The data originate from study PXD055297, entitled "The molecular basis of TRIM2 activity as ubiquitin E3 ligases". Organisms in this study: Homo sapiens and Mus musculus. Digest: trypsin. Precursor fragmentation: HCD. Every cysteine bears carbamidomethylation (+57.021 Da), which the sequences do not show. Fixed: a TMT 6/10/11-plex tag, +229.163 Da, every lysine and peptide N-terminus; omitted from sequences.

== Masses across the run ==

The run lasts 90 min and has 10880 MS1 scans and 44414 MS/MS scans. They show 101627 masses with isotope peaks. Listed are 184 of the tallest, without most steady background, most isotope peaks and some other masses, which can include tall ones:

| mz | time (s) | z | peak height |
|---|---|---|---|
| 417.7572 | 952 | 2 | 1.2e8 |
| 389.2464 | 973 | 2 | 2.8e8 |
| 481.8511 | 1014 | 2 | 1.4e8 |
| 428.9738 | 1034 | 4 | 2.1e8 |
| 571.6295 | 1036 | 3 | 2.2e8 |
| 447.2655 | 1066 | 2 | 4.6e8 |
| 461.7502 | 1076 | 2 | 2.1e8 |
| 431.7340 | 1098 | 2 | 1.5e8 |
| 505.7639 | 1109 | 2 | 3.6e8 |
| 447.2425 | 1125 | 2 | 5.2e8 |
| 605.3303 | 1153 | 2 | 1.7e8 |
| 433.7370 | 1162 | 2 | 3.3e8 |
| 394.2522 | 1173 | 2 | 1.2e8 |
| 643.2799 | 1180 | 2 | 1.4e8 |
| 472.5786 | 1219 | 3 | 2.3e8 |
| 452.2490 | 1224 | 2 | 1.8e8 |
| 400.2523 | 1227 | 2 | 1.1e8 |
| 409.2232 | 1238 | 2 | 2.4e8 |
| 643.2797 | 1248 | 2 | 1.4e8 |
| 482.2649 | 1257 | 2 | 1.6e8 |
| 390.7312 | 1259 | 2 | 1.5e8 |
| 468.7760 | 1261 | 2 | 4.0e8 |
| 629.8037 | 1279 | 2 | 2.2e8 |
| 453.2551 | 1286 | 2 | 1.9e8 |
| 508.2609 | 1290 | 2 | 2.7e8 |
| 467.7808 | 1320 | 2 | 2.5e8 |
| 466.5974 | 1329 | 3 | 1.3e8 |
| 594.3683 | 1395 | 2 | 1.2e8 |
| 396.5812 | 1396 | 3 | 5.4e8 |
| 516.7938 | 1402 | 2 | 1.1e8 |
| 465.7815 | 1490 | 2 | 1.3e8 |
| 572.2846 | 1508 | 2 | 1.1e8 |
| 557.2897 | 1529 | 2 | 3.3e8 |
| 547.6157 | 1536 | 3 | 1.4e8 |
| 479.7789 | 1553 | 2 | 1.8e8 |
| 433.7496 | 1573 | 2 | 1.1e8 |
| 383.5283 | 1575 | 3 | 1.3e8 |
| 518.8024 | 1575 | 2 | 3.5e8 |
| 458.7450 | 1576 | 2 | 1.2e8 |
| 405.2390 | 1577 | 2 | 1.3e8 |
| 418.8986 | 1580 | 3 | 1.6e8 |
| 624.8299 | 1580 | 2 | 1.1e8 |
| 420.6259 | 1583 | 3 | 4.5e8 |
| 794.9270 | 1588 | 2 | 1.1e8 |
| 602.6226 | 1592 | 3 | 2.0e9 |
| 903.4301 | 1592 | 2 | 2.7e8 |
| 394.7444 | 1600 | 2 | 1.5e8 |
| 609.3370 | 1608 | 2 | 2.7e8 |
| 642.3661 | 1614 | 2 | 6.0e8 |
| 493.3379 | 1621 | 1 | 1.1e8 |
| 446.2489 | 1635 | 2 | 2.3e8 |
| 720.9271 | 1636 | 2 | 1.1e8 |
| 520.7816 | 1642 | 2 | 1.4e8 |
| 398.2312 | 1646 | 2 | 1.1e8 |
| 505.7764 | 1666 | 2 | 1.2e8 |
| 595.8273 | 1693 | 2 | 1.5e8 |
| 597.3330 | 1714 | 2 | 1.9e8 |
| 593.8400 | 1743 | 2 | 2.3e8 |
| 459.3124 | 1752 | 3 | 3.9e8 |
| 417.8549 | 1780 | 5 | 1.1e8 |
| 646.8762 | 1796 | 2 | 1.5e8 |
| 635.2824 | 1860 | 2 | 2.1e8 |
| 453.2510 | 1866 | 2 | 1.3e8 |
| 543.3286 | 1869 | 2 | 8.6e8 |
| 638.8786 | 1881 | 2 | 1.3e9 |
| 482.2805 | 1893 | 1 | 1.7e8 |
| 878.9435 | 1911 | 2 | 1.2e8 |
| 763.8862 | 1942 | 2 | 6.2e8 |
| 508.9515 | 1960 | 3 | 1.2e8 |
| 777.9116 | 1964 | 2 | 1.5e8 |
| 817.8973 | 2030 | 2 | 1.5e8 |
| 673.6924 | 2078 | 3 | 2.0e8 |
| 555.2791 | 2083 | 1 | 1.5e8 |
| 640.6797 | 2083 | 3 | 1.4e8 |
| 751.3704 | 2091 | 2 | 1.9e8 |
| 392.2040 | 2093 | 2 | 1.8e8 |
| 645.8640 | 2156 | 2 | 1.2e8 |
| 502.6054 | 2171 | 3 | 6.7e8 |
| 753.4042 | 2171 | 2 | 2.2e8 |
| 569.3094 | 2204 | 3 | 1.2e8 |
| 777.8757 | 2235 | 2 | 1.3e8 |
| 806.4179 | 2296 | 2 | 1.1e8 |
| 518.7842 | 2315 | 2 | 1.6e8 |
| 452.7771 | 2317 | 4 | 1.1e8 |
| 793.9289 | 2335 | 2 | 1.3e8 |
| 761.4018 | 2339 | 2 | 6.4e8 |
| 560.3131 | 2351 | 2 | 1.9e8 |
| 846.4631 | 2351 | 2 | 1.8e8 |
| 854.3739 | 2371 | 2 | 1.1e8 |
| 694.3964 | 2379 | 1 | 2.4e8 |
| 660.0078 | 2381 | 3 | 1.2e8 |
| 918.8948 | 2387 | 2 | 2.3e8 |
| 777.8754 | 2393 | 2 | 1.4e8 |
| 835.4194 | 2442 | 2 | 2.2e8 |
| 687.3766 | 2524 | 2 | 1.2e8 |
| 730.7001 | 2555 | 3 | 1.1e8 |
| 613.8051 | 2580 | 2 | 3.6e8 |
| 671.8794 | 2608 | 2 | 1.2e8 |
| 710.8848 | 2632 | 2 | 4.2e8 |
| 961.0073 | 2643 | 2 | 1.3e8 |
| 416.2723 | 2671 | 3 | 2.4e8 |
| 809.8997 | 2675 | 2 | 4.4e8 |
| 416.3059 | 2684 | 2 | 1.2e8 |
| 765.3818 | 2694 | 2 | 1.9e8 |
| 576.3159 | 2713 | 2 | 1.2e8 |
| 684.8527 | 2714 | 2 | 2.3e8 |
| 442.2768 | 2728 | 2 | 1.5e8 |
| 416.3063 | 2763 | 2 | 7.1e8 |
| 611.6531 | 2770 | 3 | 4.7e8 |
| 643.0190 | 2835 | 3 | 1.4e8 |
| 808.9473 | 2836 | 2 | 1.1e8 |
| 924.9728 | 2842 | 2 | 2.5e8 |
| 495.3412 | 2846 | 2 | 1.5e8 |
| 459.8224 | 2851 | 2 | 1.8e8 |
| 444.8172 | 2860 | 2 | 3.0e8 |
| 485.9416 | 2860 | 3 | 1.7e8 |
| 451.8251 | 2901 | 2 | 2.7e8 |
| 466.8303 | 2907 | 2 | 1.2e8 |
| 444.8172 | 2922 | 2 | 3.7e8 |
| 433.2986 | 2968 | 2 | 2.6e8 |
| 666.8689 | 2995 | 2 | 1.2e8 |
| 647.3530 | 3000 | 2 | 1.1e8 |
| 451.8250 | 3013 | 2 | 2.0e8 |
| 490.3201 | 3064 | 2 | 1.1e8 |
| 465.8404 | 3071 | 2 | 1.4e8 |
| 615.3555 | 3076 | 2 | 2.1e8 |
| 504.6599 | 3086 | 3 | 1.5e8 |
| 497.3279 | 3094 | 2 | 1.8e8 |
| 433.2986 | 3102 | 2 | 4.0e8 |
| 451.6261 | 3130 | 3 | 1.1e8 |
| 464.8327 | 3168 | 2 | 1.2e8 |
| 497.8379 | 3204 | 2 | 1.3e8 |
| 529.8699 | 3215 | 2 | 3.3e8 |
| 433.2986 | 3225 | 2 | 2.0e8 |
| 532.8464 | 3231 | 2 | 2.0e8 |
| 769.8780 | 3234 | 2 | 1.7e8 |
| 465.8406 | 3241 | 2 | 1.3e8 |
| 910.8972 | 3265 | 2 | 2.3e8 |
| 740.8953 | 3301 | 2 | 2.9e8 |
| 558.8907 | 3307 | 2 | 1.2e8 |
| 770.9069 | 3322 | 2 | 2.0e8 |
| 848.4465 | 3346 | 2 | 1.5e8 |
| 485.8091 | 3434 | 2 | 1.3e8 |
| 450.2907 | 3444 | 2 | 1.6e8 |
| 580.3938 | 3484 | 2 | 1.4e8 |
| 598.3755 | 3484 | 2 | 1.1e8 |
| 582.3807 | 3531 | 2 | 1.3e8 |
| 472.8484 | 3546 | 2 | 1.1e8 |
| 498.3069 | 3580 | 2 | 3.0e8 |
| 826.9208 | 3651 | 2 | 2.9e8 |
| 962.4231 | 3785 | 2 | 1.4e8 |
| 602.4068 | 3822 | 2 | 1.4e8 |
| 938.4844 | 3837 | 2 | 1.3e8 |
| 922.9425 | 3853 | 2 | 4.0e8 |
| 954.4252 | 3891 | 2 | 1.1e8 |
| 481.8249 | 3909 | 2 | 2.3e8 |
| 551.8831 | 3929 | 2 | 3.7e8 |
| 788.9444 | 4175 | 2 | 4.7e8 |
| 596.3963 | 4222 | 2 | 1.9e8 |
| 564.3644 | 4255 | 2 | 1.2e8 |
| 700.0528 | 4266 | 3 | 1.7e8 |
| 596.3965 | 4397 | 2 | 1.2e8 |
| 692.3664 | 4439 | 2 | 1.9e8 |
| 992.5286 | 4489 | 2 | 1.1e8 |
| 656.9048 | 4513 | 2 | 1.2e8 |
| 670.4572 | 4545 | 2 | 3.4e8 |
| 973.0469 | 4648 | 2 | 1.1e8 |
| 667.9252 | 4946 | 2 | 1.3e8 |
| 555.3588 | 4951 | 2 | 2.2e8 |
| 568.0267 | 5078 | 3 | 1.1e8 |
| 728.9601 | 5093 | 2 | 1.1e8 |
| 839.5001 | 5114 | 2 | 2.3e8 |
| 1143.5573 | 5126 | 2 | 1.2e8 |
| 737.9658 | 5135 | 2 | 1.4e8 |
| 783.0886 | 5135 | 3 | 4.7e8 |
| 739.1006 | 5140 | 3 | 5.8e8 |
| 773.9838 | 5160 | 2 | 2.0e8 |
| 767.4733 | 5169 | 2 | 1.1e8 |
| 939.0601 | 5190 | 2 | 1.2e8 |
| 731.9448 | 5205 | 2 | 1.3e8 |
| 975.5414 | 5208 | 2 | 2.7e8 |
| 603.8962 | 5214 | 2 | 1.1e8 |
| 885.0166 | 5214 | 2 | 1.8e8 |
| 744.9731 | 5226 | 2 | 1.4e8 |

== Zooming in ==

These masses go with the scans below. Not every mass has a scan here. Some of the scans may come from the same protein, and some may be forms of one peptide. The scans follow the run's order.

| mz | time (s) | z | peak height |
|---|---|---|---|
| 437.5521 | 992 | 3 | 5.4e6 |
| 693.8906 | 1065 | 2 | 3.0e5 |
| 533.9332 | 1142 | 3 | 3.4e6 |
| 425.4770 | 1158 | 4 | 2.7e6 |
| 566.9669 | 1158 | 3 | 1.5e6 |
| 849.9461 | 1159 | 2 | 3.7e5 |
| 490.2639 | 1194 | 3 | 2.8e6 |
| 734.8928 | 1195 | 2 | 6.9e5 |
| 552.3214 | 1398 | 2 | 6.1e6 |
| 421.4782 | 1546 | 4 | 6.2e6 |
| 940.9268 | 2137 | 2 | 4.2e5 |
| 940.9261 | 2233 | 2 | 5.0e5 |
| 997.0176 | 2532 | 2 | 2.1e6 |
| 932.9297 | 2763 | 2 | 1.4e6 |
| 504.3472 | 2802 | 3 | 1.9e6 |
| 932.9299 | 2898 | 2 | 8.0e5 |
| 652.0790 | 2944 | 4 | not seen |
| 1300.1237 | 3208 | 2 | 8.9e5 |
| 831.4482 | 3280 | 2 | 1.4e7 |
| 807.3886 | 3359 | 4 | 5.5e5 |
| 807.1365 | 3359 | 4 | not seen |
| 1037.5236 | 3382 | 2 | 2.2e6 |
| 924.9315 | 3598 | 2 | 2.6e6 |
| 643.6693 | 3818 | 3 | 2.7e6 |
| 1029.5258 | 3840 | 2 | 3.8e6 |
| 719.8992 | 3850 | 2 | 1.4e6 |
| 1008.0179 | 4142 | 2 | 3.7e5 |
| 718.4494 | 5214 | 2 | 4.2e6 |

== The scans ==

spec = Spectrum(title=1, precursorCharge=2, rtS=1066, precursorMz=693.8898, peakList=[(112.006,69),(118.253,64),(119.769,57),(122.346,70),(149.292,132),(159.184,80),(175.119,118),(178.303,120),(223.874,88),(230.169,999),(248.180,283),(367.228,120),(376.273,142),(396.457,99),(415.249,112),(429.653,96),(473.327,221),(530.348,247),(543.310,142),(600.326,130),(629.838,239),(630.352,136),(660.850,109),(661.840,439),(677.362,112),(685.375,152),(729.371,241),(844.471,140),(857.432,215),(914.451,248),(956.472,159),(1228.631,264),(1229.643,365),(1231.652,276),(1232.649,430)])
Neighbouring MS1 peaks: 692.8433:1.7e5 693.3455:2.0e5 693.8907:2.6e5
ID: GQQGEQGPK (confident, 99%)
Protein: Collagen alpha-1(XIV) chain (Col14a1, Q80X19)
Explained peaks:
376.27  y1 +K
473.33  y2 +P
530.35  y3 +G
844.47  y6 +GEQ
415.25  b2 +GQ
543.31  b3 +Q
600.33  b4 +G
729.37  b5 +E
857.43  b6 +Q
914.45  b7 +G
685.38  prec-NH3²⁺
230.17  cleaved tag

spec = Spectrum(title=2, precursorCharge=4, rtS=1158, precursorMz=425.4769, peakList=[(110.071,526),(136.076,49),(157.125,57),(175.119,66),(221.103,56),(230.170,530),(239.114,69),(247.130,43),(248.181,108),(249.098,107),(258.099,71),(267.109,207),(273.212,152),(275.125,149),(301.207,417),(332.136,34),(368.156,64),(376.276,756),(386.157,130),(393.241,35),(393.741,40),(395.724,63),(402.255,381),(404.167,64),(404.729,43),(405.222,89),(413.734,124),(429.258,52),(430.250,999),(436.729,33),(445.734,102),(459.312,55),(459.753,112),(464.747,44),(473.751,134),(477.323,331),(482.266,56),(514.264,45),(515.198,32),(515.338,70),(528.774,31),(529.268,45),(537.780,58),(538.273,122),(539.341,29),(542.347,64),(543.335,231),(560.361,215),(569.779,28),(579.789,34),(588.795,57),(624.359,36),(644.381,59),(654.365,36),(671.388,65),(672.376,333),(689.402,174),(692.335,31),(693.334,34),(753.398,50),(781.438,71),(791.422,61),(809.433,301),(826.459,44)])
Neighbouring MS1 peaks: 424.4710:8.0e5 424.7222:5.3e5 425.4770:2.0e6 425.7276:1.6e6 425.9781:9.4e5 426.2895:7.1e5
ID: AEIEHHEM(+15.99)TK (confident, 99%)
Protein: Protein polybromo-1 (Pbrm1, Q8BSQ9)
Explained peaks:
376.28  y1 +K
477.32  y2 +T
624.36  y3 +M(+15.99)
753.40  y4 +E
445.73  y5²⁺ +H
514.26  y6²⁺ +H
301.21  b1 +A
430.25  b2 +E
543.34  b3 +I
672.38  b4 +E
809.43  b5 +H
405.22  b5²⁺
473.75  b6²⁺ +H
538.27  b7²⁺ +E
459.31  y2-H2O
560.36  y3-CH4SO
689.40  y4-CH4SO
826.46  y5-CH4SO
413.73  y5-CH4SO²⁺
436.73  y5-H2O²⁺
482.27  y6-CH4SO²⁺
569.78  y7-H2O²⁺
654.37  b4-H2O
791.42  b5-H2O
464.75  b6-H2O²⁺
529.27  b7-H2O²⁺
273.21  a1
402.26  a2
515.34  a3
644.38  a4
781.44  a5
239.11  int EH-CO
247.13  int HH-CO
249.10  int EH-H2O
267.11  int EH
275.13  int HH
386.16  int EHH-H2O
404.17  int EHH
110.07  imm. H
230.17  cleaved tag

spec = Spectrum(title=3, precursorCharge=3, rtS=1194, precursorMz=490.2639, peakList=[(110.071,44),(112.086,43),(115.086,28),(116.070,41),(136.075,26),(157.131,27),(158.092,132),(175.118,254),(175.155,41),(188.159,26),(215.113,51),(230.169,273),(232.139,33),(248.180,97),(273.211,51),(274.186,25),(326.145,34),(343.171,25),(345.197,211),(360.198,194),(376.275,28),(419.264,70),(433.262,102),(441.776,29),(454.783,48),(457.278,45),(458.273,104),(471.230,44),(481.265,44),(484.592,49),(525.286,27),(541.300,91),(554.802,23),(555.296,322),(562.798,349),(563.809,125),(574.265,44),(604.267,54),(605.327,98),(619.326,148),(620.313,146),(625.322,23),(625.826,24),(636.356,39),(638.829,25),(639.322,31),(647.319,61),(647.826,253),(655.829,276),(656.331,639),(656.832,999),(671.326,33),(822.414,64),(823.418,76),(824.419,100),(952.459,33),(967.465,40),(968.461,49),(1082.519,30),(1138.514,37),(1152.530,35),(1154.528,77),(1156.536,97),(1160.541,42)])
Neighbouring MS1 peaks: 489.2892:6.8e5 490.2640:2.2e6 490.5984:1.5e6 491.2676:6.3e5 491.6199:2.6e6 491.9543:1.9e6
ID: DYKDEQGR (confident, 99%)
Protein: Protein polybromo-1 (Pbrm1, Q8BSQ9)
Explained peaks:
175.12  y1 +R
232.14  y2 +G
360.20  y3 +Q
604.27  y5 +DE
481.27  y6²⁺ +K
562.80  y7²⁺ +Y
345.20  b1 +D
433.26  b3²⁺ +YK
555.30  b5²⁺ +DE
619.33  b6²⁺ +Q
158.09  y1-NH3
215.11  y2-NH3
343.17  y3-NH3
471.23  y4-H2O
638.83  b7-H2O²⁺
639.32  b7-NH3²⁺
484.59  prec-NH3³⁺
636.36  int YKD
112.09  imm. R-NH3
136.08  imm. Y
230.17  cleaved tag

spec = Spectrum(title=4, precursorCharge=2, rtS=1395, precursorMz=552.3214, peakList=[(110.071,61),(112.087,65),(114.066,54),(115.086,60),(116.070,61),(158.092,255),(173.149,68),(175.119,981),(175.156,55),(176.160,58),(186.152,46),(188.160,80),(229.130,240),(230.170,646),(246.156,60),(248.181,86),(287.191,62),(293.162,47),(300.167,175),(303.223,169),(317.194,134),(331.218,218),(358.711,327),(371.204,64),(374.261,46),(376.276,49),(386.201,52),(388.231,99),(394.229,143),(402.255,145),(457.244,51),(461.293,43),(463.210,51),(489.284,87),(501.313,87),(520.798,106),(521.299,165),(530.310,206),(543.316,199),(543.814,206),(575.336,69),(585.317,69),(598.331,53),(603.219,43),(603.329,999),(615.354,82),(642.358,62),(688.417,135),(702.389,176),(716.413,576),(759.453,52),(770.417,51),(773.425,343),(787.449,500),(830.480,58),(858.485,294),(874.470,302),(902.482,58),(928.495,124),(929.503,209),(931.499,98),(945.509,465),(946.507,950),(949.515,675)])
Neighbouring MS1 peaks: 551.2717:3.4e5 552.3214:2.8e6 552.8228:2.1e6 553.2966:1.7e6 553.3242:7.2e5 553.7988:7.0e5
ID: TASNLAAAR (confident, 99%)
Protein: Protein polybromo-1 (Pbrm1, Q8BSQ9)
Explained peaks:
175.12  y1 +R
246.16  y2 +A
317.19  y3 +A
388.23  y4 +A
501.31  y5 +L
615.35  y6 +N
702.39  y7 +S
773.43  y8 +A
331.22  b1 +T
402.26  b2 +A
489.28  b3 +S
603.33  b4 +N
716.41  b5 +L
787.45  b6 +A
858.49  b7 +A
158.09  y1-NH3
229.13  y2-NH3
300.17  y3-NH3
371.20  y4-NH3
598.33  y6-NH3
585.32  b4-H2O
770.42  b6-NH3
303.22  a1
374.26  a2
461.29  a3
575.34  a4
688.42  a5
759.45  a6
543.32  prec-H2O²⁺
543.81  prec-NH3²⁺
386.20  int ASNL
112.09  imm. R-NH3
230.17  cleaved tag

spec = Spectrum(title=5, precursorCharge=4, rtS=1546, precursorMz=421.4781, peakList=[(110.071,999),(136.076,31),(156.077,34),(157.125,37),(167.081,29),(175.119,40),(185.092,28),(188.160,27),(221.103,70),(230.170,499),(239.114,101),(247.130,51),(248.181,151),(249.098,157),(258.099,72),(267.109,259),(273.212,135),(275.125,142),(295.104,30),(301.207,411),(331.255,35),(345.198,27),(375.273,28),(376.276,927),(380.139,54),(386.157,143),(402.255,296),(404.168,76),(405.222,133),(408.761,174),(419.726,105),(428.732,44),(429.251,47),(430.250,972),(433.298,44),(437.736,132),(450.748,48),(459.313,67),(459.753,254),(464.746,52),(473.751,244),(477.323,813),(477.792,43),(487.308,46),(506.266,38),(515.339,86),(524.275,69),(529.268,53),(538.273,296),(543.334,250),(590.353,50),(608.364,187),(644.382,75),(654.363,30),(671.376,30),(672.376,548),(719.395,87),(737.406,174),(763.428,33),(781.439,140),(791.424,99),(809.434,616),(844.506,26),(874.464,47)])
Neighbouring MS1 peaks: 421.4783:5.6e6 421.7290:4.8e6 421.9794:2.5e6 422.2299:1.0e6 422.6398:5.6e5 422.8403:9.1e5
Compared with scan 2, this peptide measures about 16.00 Da lighter. Recurring here: scan 2's b3, b4, b5, b5²⁺, b6²⁺, b7²⁺, y1 and y2. Moved by the same mass, divided by the ion's charge: that scan's y3 to 608.36, y4 to 737.41, y5²⁺ to 437.74, y6²⁺ to 506.27.
ID: AEIEHHEMTK (confident, 99%)
Protein: Protein polybromo-1 (Pbrm1, Q8BSQ9)
Explained peaks:
376.28  y1 +K
477.32  y2 +T
608.36  y3 +M
737.41  y4 +E
874.46  y5 +H
437.74  y5²⁺
506.27  y6²⁺ +H
301.21  b1 +A
430.25  b2 +E
543.33  b3 +I
672.38  b4 +E
809.43  b5 +H
405.22  b5²⁺
473.75  b6²⁺ +H
538.27  b7²⁺ +E
459.31  y2-H2O
590.35  y3-H2O
719.40  y4-H2O
428.73  y5-H2O²⁺
654.36  b4-H2O
791.42  b5-H2O
464.75  b6-H2O²⁺
529.27  b7-H2O²⁺
273.21  a1
402.26  a2
515.34  a3
644.38  a4
781.44  a5
239.11  int EH-CO
247.13  int HH-CO
249.10  int EH-H2O
267.11  int EH
275.13  int HH
386.16  int EHH-H2O
404.17  int EHH
110.07  imm. H
230.17  cleaved tag

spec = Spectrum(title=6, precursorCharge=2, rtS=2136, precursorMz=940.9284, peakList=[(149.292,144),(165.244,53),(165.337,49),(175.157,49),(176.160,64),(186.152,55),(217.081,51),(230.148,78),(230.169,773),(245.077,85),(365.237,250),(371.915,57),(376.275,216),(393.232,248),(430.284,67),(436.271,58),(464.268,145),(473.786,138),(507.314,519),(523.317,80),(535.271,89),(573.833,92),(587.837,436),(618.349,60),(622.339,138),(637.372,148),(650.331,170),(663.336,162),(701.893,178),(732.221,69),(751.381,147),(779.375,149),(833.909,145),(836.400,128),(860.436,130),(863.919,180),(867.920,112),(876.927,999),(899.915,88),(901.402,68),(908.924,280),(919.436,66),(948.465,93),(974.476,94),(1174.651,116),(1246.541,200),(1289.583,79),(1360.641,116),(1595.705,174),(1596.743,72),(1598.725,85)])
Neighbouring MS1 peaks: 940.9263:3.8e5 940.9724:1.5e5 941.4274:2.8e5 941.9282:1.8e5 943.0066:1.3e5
ID: YAGEEGM(+15.99)M(+15.99)EDMK (confident, 99%)
Protein: Protein polybromo-1 (Pbrm1, Q8BSQ9)
Explained peaks:
376.28  y1 +K
507.31  y2 +M
622.34  y3 +D
751.38  y4 +E
393.23  b1 +Y
464.27  b2 +A
650.33  b4 +GE
779.38  b5 +E
836.40  b6 +G
919.44  b7-CH4SO
365.24  a1
436.27  a2
908.92  prec-CH4SO²⁺
230.17  cleaved tag

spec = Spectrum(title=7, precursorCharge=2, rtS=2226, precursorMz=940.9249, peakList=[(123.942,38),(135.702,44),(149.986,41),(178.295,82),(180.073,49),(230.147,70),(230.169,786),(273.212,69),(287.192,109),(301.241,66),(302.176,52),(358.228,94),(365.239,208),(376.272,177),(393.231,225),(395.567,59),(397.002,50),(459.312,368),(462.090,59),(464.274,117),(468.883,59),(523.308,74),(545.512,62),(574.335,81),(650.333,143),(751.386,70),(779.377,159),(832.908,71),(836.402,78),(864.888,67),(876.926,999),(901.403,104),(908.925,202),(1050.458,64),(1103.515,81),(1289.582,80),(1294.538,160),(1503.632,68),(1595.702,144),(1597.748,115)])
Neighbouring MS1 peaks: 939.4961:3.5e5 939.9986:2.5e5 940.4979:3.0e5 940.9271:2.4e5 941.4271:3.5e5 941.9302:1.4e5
ID: YAGEEGM(+15.99)MEDM(+15.99)K (tentative, 40%); YAGEEGMM(+15.99)EDM(+15.99)K (doubtful, 35%); YAGEEGM(+15.99)M(+15.99)EDMK (doubtful, 25%)
Protein: Protein polybromo-1 (Pbrm1, Q8BSQ9)
Explained peaks for the first candidate:
376.27  y1 +K
523.31  y2 +M(+15.99)
393.23  b1 +Y
464.27  b2 +A
650.33  b4 +GE
779.38  b5 +E
836.40  b6 +G
459.31  y2-CH4SO
574.34  y3-CH4SO
1294.54  b10-CH4SO
365.24  a1
751.39  a5
908.93  prec-CH4SO²⁺
230.17  cleaved tag

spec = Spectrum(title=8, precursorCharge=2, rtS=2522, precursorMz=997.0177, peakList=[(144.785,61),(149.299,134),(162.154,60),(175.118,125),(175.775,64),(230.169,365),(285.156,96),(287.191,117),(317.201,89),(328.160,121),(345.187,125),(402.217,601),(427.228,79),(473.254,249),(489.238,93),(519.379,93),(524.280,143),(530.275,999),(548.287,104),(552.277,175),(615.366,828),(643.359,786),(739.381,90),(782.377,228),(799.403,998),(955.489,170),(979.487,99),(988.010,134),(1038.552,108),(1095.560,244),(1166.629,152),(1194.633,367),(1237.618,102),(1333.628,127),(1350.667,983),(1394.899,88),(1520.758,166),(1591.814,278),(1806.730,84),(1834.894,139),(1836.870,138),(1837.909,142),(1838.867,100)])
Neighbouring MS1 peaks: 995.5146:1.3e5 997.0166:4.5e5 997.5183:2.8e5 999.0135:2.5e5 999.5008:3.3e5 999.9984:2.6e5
ID: GDAGLP(+15.99)GPQGVPGGVGSP(+15.99)GR (leaning, 75%); something unlisted (doubtful, 25%)
Protein: Collagen alpha-1(XIV) chain (Col14a1, Q80X19), if the peptide is right
Explained peaks:
175.12  y1 +R
345.19  y3 +P(+15.99)G
489.24  y5 +GS
799.40  y9
955.49  y11 +GV
1237.62  y14 +GPQ
1350.67  y15 +P(+15.99)
1520.76  y17 +GL
1591.81  y18 +A
287.19  b1 +G
402.22  b2 +D
473.25  b3 +A
530.28  b4 +G
643.36  b5 +L
1095.56  b10
1194.63  b11 +V
328.16  y3-NH3
782.38  y9-NH3
1333.63  y15-NH3
615.37  a5
1166.63  a11
988.01  prec-H2O²⁺
285.16  int QGV
552.28  int P(+15.99)GPQGV
230.17  cleaved tag

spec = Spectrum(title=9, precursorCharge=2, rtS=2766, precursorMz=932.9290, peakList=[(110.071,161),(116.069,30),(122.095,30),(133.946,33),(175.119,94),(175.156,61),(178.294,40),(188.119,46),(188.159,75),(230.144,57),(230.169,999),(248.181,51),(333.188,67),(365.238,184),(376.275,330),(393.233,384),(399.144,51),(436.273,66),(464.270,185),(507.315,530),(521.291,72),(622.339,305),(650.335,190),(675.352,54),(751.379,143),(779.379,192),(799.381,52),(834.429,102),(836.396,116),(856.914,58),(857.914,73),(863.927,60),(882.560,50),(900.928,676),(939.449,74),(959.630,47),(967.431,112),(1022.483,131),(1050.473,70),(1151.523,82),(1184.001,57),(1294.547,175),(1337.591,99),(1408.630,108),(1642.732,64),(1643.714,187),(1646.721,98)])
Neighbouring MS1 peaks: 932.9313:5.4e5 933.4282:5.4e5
Relative to scan 6, this peptide measures about 16.00 Da lighter. Recurring here: that scan's b2, b4, b5, b6, y1, y2, y3 and y4.
ID: YAGEEGMM(+15.99)EDMK (fairly confident, 85%); YAGEEGM(+15.99)MEDMK (doubtful, 10%)
Protein: Protein polybromo-1 (Pbrm1, Q8BSQ9)
Explained peaks for the first candidate:
376.28  y1 +K
507.32  y2 +M
622.34  y3 +D
751.38  y4 +E
393.23  b1 +Y
464.27  b2 +A
521.29  b3 +G
650.34  b4 +E
779.38  b5 +E
836.40  b6 +G
967.43  b7 +M
1022.48  y7-CH4SO
1151.52  y8-CH4SO
1337.59  y10-CH4SO
1408.63  y11-CH4SO
1050.47  b8-CH4SO
1294.55  b10-CH4SO
365.24  a1
436.27  a2
939.45  a7
900.93  prec-CH4SO²⁺
230.17  cleaved tag

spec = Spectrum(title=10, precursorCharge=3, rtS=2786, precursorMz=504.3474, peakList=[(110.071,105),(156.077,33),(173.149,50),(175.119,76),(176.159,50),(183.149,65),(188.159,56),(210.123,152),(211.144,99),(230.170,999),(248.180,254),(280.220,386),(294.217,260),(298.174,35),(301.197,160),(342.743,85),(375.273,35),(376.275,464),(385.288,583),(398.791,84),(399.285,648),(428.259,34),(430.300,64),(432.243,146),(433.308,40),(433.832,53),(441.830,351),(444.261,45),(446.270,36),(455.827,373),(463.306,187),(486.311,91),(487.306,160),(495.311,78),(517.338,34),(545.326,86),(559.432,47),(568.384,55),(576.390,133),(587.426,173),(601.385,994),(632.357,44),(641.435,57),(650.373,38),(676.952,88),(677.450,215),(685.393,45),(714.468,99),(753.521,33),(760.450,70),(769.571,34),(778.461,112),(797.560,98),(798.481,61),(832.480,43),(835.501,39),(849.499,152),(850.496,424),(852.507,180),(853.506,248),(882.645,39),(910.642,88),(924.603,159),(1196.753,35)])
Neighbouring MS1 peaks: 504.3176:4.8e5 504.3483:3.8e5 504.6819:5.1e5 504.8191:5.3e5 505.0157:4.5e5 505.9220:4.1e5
ID: KPIIPQK (fairly confident, 90%)
Protein: Protein polybromo-1 (Pbrm1, Q8BSQ9)
Explained peaks:
376.28  y1 +K
601.39  y3 +PQ
301.20  y3²⁺
714.47  y4 +I
924.60  y6 +PI
587.43  b1 +K
294.22  b1²⁺
342.74  b2²⁺ +P
797.56  b3 +I
399.29  b3²⁺
910.64  b4 +I
455.83  b4²⁺
568.38  b6²⁺ +PQ
487.31  y2-NH3
559.43  a1
769.57  a3
230.17  cleaved tag

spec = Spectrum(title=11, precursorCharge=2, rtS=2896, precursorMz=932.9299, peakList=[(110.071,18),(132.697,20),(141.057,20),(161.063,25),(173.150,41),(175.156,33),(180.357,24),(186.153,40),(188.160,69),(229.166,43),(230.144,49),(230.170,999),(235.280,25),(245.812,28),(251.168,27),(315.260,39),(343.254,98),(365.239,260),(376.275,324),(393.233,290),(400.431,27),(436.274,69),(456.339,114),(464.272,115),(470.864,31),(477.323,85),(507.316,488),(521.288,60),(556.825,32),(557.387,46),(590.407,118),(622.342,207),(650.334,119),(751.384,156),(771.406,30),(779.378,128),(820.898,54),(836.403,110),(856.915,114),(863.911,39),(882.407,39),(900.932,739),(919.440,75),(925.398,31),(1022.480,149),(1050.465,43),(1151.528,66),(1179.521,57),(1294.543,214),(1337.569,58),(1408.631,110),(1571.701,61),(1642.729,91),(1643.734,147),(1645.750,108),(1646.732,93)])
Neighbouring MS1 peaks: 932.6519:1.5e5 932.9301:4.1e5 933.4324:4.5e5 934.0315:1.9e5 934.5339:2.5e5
Same precursor as scan 9, but 2 min later. A modification may sit on another residue here, which would move the fragments between the two sites. The peaks in common include that scan's b3, b4, b5, b6, y1, y2, y3 and y4.
ID: YAGEEGM(+15.99)MEDMK (leaning, 65%); YAGEEGMM(+15.99)EDMK (doubtful, 30%)
Protein: Protein polybromo-1 (Pbrm1, Q8BSQ9)
Explained peaks for the first candidate:
376.28  y1 +K
507.32  y2 +M
622.34  y3 +D
751.38  y4 +E
393.23  b1 +Y
464.27  b2 +A
521.29  b3 +G
650.33  b4 +E
779.38  b5 +E
836.40  b6 +G
1022.48  y7-CH4SO
1151.53  y8-CH4SO
1408.63  y11-CH4SO
919.44  b7-CH4SO
1179.52  b9-CH4SO
1294.54  b10-CH4SO
365.24  a1
436.27  a2
900.93  prec-CH4SO²⁺
230.17  cleaved tag

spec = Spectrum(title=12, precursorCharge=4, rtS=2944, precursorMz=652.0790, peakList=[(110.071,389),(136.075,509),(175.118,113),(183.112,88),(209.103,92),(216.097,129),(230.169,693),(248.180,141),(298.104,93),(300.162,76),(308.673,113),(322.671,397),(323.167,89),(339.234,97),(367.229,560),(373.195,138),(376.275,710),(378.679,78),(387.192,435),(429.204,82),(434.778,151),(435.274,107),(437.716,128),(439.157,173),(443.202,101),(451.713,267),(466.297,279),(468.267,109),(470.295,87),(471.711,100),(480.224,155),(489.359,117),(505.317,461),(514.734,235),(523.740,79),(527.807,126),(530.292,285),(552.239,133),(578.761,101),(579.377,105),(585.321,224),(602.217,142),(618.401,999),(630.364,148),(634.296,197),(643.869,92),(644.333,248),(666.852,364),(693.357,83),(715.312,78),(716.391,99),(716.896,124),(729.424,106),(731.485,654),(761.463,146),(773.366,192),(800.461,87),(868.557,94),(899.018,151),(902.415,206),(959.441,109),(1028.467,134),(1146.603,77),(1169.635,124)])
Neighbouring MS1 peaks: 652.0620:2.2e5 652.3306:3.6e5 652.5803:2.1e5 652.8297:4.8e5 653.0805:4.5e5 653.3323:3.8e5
ID: HYNEEGSQVYN(+0.98)DAHILEK (confident, 99%)
Protein: Protein polybromo-1 (Pbrm1, Q8BSQ9)
Explained peaks:
376.28  y1 +K
505.32  y2 +E
618.40  y3 +L
731.49  y4 +I
434.78  y5²⁺ +H
470.30  y6²⁺ +A
527.81  y7²⁺ +D
1169.64  y8 +N(+0.98)
585.32  y8²⁺
666.85  y9²⁺ +Y
716.39  y10²⁺ +V
367.23  b1 +H
530.29  b2 +Y
644.33  b3 +N
322.67  b3²⁺
387.19  b4²⁺ +E
902.42  b5 +E
451.71  b5²⁺
959.44  b6 +G
480.22  b6²⁺
523.74  b7²⁺ +S
378.68  b4-NH3²⁺
443.20  b5-NH3²⁺
471.71  b6-NH3²⁺
1028.47  b7-H2O
514.73  b7-H2O²⁺
578.76  b8-H2O²⁺
339.23  a1
209.10  int AH
216.10  int SQ
435.27  int AHIL
439.16  int N(+0.98)DAH
110.07  imm. H
136.08  imm. Y
230.17  cleaved tag
716.90  y10²⁺+i

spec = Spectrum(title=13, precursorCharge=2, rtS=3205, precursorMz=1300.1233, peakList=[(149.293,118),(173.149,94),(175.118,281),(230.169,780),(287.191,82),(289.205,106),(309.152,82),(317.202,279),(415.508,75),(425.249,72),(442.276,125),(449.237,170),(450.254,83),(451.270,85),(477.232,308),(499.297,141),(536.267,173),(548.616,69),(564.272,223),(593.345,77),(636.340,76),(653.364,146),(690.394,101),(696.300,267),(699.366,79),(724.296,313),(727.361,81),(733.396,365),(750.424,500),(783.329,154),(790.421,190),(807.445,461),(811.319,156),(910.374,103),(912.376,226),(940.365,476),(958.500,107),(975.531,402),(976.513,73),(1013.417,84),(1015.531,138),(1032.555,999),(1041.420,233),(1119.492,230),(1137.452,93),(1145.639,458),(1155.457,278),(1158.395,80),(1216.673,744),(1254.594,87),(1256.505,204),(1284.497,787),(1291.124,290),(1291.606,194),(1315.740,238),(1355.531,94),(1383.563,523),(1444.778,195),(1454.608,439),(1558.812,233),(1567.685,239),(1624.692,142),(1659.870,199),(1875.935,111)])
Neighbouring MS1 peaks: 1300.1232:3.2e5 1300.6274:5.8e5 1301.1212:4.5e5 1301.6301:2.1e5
ID: SCSCSETNEVALGPAGPPGGPGLR (confident, 99%)
Protein: Collagen alpha-1(XIV) chain (Col14a1, Q80X19)
Explained peaks:
175.12  y1 +R
442.28  y4 +PGL
499.30  y5 +G
653.36  y7 +PG
750.42  y8 +P
807.45  y9 +G
975.53  y11 +PA
1032.56  y12 +G
1145.64  y13 +L
1216.67  y14 +A
1315.74  y15 +V
1444.78  y16 +E
1558.81  y17 +N
1659.87  y18 +T
1875.94  y20 +SE
317.20  b1 +S
477.23  b2 +C
724.30  b4 +SC
811.32  b5 +S
940.37  b6 +E
1041.42  b7 +T
1155.46  b8 +N
1284.50  b9 +E
1383.56  b10 +V
1454.61  b11 +A
1567.69  b12 +L
1624.69  b13 +G
425.25  y4-NH3
636.34  y7-NH3
733.40  y8-NH3
790.42  y9-NH3
958.50  y11-NH3
1015.53  y12-NH3
1137.45  b8-H2O
289.21  a1
449.24  a2
536.27  a3
696.30  a4
783.33  a5
912.38  a6
1013.42  a7
1256.51  a9
1291.12  prec-H2O²⁺
1291.61  prec-NH3²⁺
309.15  int GPPG
230.17  cleaved tag

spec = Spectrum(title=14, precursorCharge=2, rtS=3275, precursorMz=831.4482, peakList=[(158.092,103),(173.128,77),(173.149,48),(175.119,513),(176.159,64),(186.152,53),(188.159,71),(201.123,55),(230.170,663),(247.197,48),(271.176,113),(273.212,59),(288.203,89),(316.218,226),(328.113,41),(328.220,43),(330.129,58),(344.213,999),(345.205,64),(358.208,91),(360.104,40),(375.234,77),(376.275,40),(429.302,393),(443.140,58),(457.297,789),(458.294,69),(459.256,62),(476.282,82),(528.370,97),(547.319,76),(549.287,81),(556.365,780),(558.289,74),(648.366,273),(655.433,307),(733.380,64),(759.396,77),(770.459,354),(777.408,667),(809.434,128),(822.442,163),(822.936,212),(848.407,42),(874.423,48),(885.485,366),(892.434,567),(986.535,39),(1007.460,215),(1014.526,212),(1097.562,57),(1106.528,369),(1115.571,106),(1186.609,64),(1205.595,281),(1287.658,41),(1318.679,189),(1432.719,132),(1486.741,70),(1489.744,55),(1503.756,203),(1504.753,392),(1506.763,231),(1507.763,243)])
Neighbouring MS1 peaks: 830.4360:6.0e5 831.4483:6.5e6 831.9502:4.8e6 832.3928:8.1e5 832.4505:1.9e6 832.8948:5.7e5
ID: NLVVDDETATSLR (confident, 99%)
Protein: Collagen alpha-1(XIV) chain (Col14a1, Q80X19)
Explained peaks:
175.12  y1 +R
288.20  y2 +L
375.23  y3 +S
476.28  y4 +T
547.32  y5 +A
648.37  y6 +T
777.41  y7 +E
892.43  y8 +D
1007.46  y9 +D
1106.53  y10 +V
1205.60  y11 +V
1318.68  y12 +L
344.21  b1 +N
457.30  b2 +L
556.37  b3 +V
655.43  b4 +V
770.46  b5 +D
885.49  b6 +D
1014.53  b7 +E
1115.57  b8 +T
1186.61  b9 +A
1287.66  b10 +T
158.09  y1-NH3
271.18  y2-NH3
358.21  y3-NH3
459.26  y4-NH3
759.40  y7-H2O
874.42  y8-H2O
1097.56  b8-H2O
316.22  a1
429.30  a2
528.37  a3
986.54  a7
822.44  prec-H2O²⁺
822.94  prec-NH3²⁺
173.13  int SL-CO
201.12  int SL
330.13  int VDD
360.10  int DDE
230.17  cleaved tag

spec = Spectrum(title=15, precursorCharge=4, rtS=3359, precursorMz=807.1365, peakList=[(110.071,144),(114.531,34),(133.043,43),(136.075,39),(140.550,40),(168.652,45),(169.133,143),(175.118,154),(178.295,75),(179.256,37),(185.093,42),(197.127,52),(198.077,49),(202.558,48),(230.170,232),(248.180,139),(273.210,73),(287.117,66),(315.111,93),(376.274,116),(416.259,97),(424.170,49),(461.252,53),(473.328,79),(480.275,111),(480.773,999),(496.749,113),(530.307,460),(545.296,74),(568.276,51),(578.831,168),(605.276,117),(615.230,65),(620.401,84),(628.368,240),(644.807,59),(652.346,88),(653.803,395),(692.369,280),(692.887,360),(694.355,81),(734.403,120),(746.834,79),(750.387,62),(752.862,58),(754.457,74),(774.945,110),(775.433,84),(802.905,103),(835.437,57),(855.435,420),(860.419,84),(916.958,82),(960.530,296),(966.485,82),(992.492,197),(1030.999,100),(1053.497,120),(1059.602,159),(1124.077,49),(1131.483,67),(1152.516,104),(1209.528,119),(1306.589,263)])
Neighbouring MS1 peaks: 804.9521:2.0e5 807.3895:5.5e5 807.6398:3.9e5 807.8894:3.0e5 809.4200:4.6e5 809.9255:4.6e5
ID: EKEDVPVEM(+15.99)SN(+0.98)GEPGCHYFEQLR (fairly confident, 85%); something unlisted (doubtful, 15%)
Protein: Protein polybromo-1 (Pbrm1, Q8BSQ9)
Explained peaks:
175.12  y1 +R
416.26  y3 +QL
545.30  y4 +E
692.37  y5 +F
855.44  y6 +Y
992.49  y7 +H
496.75  y7²⁺
1152.52  y8 +C
1209.53  y9 +G
605.28  y9²⁺
1306.59  y10 +P
653.80  y10²⁺
746.83  y12²⁺ +GE
960.53  b4
480.77  b4²⁺
1059.60  b5 +V
530.31  b5²⁺
578.83  b6²⁺ +P
628.37  b7²⁺ +V
692.89  b8²⁺ +E
169.13  int VP-CO
197.13  int VP
315.11  int PGC
615.23  int PGCHY
110.07  imm. H
133.04  imm. C(cam)
136.08  imm. Y
230.17  cleaved tag

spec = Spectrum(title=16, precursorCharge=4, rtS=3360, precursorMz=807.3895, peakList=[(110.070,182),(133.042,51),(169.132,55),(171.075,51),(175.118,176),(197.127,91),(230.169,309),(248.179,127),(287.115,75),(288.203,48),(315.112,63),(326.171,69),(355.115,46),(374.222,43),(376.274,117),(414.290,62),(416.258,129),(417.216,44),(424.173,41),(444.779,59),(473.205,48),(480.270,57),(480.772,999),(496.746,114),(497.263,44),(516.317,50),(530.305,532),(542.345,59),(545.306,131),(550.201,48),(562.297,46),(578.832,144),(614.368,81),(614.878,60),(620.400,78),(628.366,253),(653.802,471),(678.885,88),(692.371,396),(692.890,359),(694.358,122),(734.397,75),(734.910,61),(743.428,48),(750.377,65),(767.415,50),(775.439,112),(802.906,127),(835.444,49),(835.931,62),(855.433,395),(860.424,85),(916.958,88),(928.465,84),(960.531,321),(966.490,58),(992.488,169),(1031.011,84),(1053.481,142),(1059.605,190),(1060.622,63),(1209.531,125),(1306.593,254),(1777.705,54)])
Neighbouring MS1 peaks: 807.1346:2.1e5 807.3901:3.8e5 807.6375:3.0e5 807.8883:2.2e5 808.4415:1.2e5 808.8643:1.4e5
ID: EKEDVPVEM(+15.99)SNGEPGCHYFEQLR isolated at M+2 (leaning, 80%); EKEDVPVEM(+15.99)SN(+0.98)GEPGCHYFEQLR isolated at M+1 (doubtful, 20%)
Protein: Protein polybromo-1 (Pbrm1, Q8BSQ9)
Explained peaks for the first candidate:
175.12  y1 +R
288.20  y2 +L
416.26  y3 +Q
545.31  y4 +E
692.37  y5 +F
855.43  y6 +Y
992.49  y7 +H
496.75  y7²⁺
1209.53  y9 +GC
1306.59  y10 +P
653.80  y10²⁺
960.53  b4
480.77  b4²⁺
1059.61  b5 +V
530.31  b5²⁺
578.83  b6²⁺ +P
628.37  b7²⁺ +V
692.89  b8²⁺ +E
169.13  int VP-CO
197.13  int VP
315.11  int PGC
326.17  int PVE
355.12  int GCH
473.21  int PVEM(+15.99)
110.07  imm. H
133.04  imm. C(cam)
230.17  cleaved tag

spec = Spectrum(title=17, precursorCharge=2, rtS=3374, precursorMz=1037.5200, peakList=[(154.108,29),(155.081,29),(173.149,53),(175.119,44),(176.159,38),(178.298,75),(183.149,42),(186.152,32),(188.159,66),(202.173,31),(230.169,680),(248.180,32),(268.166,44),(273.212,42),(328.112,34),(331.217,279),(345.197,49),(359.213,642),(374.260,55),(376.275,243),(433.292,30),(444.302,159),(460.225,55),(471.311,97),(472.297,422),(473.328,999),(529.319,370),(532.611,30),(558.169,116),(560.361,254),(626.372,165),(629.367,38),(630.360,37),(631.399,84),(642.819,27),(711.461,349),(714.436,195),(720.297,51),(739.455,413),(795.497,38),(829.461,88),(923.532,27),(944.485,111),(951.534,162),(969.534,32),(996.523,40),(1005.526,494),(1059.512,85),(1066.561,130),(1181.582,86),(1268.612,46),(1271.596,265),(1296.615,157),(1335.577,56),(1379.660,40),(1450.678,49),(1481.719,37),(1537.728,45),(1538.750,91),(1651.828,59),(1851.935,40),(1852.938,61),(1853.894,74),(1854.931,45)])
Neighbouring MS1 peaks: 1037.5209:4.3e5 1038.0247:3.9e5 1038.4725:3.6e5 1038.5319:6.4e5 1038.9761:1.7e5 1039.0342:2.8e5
ID: ELGPLPDDDDM(+15.99)ASPK (confident, 99%)
Protein: Protein polybromo-1 (Pbrm1, Q8BSQ9)
Explained peaks:
376.28  y1 +K
473.33  y2 +P
560.36  y3 +S
631.40  y4 +A
359.21  b1 +E
472.30  b2 +L
529.32  b3 +G
626.37  b4 +P
739.46  b5 +L
951.53  b7 +PD
1066.56  b8 +D
1181.58  b9 +D
1296.62  b10 +D
714.44  y5-CH4SO
829.46  y6-CH4SO
944.49  y7-CH4SO
1059.51  y8-CH4SO
1271.60  y10-CH4SO
1538.75  y13-CH4SO
1651.83  y14-CH4SO
1379.66  b11-CH4SO
1537.73  b13-CH4SO
331.22  a1
444.30  a2
711.46  a5
1268.61  a10
1005.53  prec-CH4SO²⁺
155.08  int GP
268.17  int LGP
328.11  int PDD
558.17  int PDDDD
230.17  cleaved tag

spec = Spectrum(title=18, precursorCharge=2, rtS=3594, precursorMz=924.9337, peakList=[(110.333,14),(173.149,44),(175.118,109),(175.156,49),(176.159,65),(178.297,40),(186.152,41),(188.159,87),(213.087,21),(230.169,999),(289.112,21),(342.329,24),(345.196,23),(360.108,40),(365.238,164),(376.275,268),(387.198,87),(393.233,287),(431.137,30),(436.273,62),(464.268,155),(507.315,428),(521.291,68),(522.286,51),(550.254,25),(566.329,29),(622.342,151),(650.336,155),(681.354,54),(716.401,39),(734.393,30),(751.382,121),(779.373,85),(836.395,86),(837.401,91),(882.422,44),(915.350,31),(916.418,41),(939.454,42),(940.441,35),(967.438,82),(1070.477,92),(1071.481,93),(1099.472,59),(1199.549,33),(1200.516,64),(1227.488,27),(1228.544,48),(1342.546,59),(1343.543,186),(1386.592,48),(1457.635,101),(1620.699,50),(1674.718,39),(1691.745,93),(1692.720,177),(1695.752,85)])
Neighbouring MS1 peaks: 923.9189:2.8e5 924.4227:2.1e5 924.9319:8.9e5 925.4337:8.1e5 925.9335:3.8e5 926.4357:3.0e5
Compared with scan 9, the neutral mass is about 15.99 Da lighter. Recurring here: scan 9's b4, b5, b6, b7, y1, y2, y3 and y4.
ID: YAGEEGMMEDMK (confident, 99%)
Protein: Protein polybromo-1 (Pbrm1, Q8BSQ9)
Explained peaks:
376.28  y1 +K
507.32  y2 +M
622.34  y3 +D
751.38  y4 +E
882.42  y5 +M
1070.48  y7 +GM
393.23  b1 +Y
464.27  b2 +A
521.29  b3 +G
650.34  b4 +E
779.37  b5 +E
836.40  b6 +G
967.44  b7 +M
1342.55  b10 +MED
365.24  a1
436.27  a2
916.42  prec-NH3²⁺
230.17  cleaved tag
837.40  b6+i
1071.48  y7+i

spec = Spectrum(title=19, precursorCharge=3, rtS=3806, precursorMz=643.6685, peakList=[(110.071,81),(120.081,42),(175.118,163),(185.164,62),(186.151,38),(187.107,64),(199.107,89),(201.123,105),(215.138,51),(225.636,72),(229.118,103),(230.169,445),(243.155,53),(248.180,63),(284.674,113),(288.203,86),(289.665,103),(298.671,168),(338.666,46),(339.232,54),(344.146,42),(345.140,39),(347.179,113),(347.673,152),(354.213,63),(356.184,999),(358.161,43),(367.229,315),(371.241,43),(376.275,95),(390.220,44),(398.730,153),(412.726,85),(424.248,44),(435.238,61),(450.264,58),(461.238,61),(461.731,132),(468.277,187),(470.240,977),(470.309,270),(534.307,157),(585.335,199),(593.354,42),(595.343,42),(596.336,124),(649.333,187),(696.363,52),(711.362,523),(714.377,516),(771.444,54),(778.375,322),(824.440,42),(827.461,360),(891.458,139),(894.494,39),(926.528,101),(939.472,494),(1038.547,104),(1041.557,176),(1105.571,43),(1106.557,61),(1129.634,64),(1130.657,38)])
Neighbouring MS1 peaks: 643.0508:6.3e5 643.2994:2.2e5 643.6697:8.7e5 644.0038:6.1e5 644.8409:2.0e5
ID: HTQDIDVIEDVM(+15.99)LR (confident, 99%)
Protein: Endonuclease domain-containing 1 protein (Endod1, Q8C522)
Explained peaks:
175.12  y1 +R
288.20  y2 +L
435.24  y3 +M(+15.99)
534.31  y4 +V
649.33  y5 +D
778.38  y6 +E
891.46  y7 +I
367.23  b1 +H
468.28  b2 +T
596.34  b3 +Q
298.67  b3²⁺
711.36  b4 +D
356.18  b4²⁺
824.44  b5 +I
412.73  b5²⁺
939.47  b6 +D
470.24  b6²⁺
1038.55  b7 +V
371.24  y3-CH4SO
470.31  y4-CH4SO
585.34  y5-CH4SO
714.38  y6-CH4SO
827.46  y7-CH4SO
926.53  y8-CH4SO
1041.56  y9-CH4SO
450.26  b2-H2O
225.64  b2-H2O²⁺
289.67  b3-H2O²⁺
347.18  b4-H2O²⁺
347.67  b4-NH3²⁺
461.24  b6-H2O²⁺
461.73  b6-NH3²⁺
339.23  a1
201.12  int DI-CO
229.12  int DI
344.15  int DID
345.14  int TQD
358.16  int IED
110.07  imm. H
230.17  cleaved tag

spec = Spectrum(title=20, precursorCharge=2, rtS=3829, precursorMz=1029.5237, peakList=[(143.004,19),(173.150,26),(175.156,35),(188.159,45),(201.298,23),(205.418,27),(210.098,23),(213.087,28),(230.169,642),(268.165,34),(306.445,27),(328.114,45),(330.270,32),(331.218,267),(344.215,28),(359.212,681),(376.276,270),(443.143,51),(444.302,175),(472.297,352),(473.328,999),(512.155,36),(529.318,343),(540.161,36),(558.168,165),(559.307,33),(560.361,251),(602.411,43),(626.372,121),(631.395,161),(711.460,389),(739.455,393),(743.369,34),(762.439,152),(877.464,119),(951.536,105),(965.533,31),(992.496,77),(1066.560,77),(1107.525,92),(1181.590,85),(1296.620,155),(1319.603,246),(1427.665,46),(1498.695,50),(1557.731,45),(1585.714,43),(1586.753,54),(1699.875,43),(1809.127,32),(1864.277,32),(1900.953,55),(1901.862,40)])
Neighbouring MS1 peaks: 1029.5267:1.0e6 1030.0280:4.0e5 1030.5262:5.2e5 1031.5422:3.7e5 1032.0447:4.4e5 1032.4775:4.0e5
Against scan 17, this peptide measures about 15.99 Da lighter. The peaks in common include that scan's b7, b8, b9, b10, y1, y2, y3 and y4.
ID: ELGPLPDDDDMASPK (confident, 99%)
Protein: Protein polybromo-1 (Pbrm1, Q8BSQ9)
Explained peaks:
376.28  y1 +K
473.33  y2 +P
560.36  y3 +S
631.40  y4 +A
762.44  y5 +M
877.46  y6 +D
992.50  y7 +D
1107.53  y8 +D
1319.60  y10 +PD
1586.75  y13 +GPL
359.21  b1 +E
472.30  b2 +L
529.32  b3 +G
626.37  b4 +P
739.46  b5 +L
951.54  b7 +PD
1066.56  b8 +D
1181.59  b9 +D
1296.62  b10 +D
1427.67  b11 +M
1498.70  b12 +A
1585.71  b13 +S
331.22  a1
444.30  a2
711.46  a5
1557.73  a13
213.09  int PD
268.17  int LGP
328.11  int PDD
443.14  int PDDD
558.17  int PDDDD
230.17  cleaved tag

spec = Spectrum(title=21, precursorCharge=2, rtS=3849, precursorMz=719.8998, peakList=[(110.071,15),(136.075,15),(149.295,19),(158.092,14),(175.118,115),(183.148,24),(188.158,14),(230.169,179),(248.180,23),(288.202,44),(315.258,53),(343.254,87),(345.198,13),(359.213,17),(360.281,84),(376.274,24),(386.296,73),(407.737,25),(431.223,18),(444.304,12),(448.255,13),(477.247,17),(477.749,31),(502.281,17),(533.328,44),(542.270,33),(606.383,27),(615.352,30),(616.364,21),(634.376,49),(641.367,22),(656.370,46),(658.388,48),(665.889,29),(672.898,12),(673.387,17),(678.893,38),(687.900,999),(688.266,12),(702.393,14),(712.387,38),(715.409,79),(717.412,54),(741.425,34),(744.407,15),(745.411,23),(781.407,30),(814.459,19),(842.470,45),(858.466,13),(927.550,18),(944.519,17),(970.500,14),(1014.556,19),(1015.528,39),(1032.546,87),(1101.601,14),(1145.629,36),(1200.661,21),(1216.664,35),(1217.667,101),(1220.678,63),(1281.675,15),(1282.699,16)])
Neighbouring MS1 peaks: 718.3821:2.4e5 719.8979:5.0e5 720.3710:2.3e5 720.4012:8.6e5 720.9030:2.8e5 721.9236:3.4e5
ID: LW(+3.99)TM(+15.99)PISSVR (fairly confident, 90%)
Protein: Protein polybromo-1 (Pbrm1, Q8BSQ9)
Explained peaks:
175.12  y1 +R
448.26  y4 +SSV
658.39  y6 +PI
343.25  b1 +L
533.33  b2 +W(+3.99)
634.38  b3 +T
781.41  b4 +M(+15.99)
158.09  y1-NH3
431.22  y4-NH3
641.37  y6-NH3
741.43  y7-CH4SO
842.47  y8-CH4SO
1032.55  y9-CH4SO
616.36  b3-H2O
717.41  b4-CH4SO
927.55  b6-CH4SO
315.26  a1
606.38  a3
687.90  prec-CH4SO²⁺
230.17  cleaved tag

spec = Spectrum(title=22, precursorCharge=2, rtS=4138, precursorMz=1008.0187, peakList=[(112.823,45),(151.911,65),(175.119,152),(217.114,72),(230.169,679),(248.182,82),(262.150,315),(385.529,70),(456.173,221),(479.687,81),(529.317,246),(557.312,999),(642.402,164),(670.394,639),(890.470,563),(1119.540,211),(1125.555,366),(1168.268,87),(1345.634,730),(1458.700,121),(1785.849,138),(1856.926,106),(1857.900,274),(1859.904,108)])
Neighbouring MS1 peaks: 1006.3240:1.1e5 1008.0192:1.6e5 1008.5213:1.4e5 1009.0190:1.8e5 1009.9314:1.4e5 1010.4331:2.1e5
ID: PTEIPENDILLCESR (fairly confident, 90%)
Protein: Protein polybromo-1 (Pbrm1, Q8BSQ9)
Explained peaks:
175.12  y1 +R
262.15  y2 +S
890.47  y7
1119.54  y9 +ND
1345.63  y11 +PE
557.31  b3 +PTE
670.39  b4 +I
1125.56  b8
529.32  a3
642.40  a4
456.17  int PEND
230.17  cleaved tag

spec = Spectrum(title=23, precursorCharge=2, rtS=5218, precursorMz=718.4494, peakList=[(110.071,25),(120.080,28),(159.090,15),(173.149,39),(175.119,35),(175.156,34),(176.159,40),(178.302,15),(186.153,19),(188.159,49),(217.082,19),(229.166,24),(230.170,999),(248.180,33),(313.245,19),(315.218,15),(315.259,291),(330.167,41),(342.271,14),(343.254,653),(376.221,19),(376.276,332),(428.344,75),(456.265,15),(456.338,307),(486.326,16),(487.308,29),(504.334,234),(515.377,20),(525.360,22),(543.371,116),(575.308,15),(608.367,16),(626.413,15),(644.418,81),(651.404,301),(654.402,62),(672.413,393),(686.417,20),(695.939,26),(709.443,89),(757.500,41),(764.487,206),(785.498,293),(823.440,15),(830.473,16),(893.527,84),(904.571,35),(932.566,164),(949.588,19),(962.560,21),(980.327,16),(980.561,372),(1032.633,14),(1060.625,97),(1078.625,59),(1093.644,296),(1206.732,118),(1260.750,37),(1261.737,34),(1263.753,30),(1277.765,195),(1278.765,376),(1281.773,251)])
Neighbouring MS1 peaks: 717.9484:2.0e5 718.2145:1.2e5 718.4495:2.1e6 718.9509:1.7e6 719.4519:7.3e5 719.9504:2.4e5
ID: LISELFQK (confident, 99%)
Protein: Protein polybromo-1 (Pbrm1, Q8BSQ9)
Explained peaks:
376.28  y1 +K
504.33  y2 +Q
651.40  y3 +F
764.49  y4 +L
893.53  y5 +E
980.56  y6 +S
1093.64  y7 +I
343.25  b1 +L
456.34  b2 +I
543.37  b3 +S
672.41  b4 +E
785.50  b5 +L
932.57  b6 +F
1060.63  b7 +Q
486.33  y2-H2O
487.31  y2-NH3
962.56  y6-H2O
525.36  b3-H2O
654.40  b4-H2O
315.26  a1
428.34  a2
515.38  a3
644.42  a4
757.50  a5
904.57  a6
1032.63  a7
709.44  prec-H2O²⁺
217.08  int SE
330.17  int ISE
120.08  imm. F
230.17  cleaved tag

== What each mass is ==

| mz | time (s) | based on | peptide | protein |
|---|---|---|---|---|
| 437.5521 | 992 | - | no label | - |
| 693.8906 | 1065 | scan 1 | GQQGEQGPK | Col14a1 |
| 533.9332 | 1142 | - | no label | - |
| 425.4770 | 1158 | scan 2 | AEIEHHEM(+15.99)TK | Pbrm1 |
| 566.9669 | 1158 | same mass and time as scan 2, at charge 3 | AEIEHHEM(+15.99)TK | Pbrm1 |
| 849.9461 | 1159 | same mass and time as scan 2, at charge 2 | AEIEHHEM(+15.99)TK | Pbrm1 |
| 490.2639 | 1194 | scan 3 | DYKDEQGR | Pbrm1 |
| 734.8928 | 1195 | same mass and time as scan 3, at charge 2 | DYKDEQGR | Pbrm1 |
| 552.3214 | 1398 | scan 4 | TASNLAAAR | Pbrm1 |
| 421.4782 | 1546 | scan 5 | AEIEHHEMTK | Pbrm1 |
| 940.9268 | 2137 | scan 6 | YAGEEGM(+15.99)M(+15.99)EDMK | Pbrm1 |
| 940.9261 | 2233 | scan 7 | YAGEEGM(+15.99)MEDM(+15.99)K (site uncertain) | Pbrm1 |
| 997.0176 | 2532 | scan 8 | GDAGLP(+15.99)GPQGVPGGVGSP(+15.99)GR (uncertain) | Col14a1, if the peptide is right |
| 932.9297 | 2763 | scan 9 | YAGEEGMM(+15.99)EDMK (site uncertain) | Pbrm1 |
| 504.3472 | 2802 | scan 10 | KPIIPQK | Pbrm1 |
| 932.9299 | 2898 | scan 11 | YAGEEGM(+15.99)MEDMK (site uncertain) | Pbrm1 |
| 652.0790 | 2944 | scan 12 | HYNEEGSQVYN(+0.98)DAHILEK | Pbrm1 |
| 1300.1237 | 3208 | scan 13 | SCSCSETNEVALGPAGPPGGPGLR | Col14a1 |
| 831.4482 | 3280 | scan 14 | NLVVDDETATSLR | Col14a1 |
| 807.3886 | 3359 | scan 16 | EKEDVPVEM(+15.99)SNGEPGCHYFEQLR isolated at M+2 (uncertain) | Pbrm1 |
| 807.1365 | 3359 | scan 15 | EKEDVPVEM(+15.99)SN(+0.98)GEPGCHYFEQLR | Pbrm1 |
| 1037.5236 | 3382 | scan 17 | ELGPLPDDDDM(+15.99)ASPK | Pbrm1 |
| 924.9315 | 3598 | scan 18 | YAGEEGMMEDMK | Pbrm1 |
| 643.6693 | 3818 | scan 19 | HTQDIDVIEDVM(+15.99)LR | Endod1 |
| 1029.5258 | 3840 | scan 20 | ELGPLPDDDDMASPK | Pbrm1 |
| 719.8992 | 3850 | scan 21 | LW(+3.99)TM(+15.99)PISSVR | Pbrm1 |
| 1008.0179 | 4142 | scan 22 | PTEIPENDILLCESR | Pbrm1 |
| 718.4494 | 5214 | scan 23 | LISELFQK | Pbrm1 |

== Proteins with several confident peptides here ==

- Scans 1, 13 and 14: 3 peptides of Collagen alpha-1(XIV) chain (Col14a1, Q80X19). These scans cover residues 741-753, 1451-1474 and 1478-1486 of its 1797 residues. Scan 8 may belong here too.
- Scans 2, 3, 4, 5, 6, 7, 9, 10, 11, 12, 15, 16, 17, 18, 20, 21, 22 and 23: 11 peptides of Protein polybromo-1 (Pbrm1, Q8BSQ9). These scans cover residues 59-66, 203-210, 285-294, 301-309, 580-591, 599-616, 624-638, 1075-1084, 1130-1152, 1246-1260 and 1293-1299 of its 1634 residues.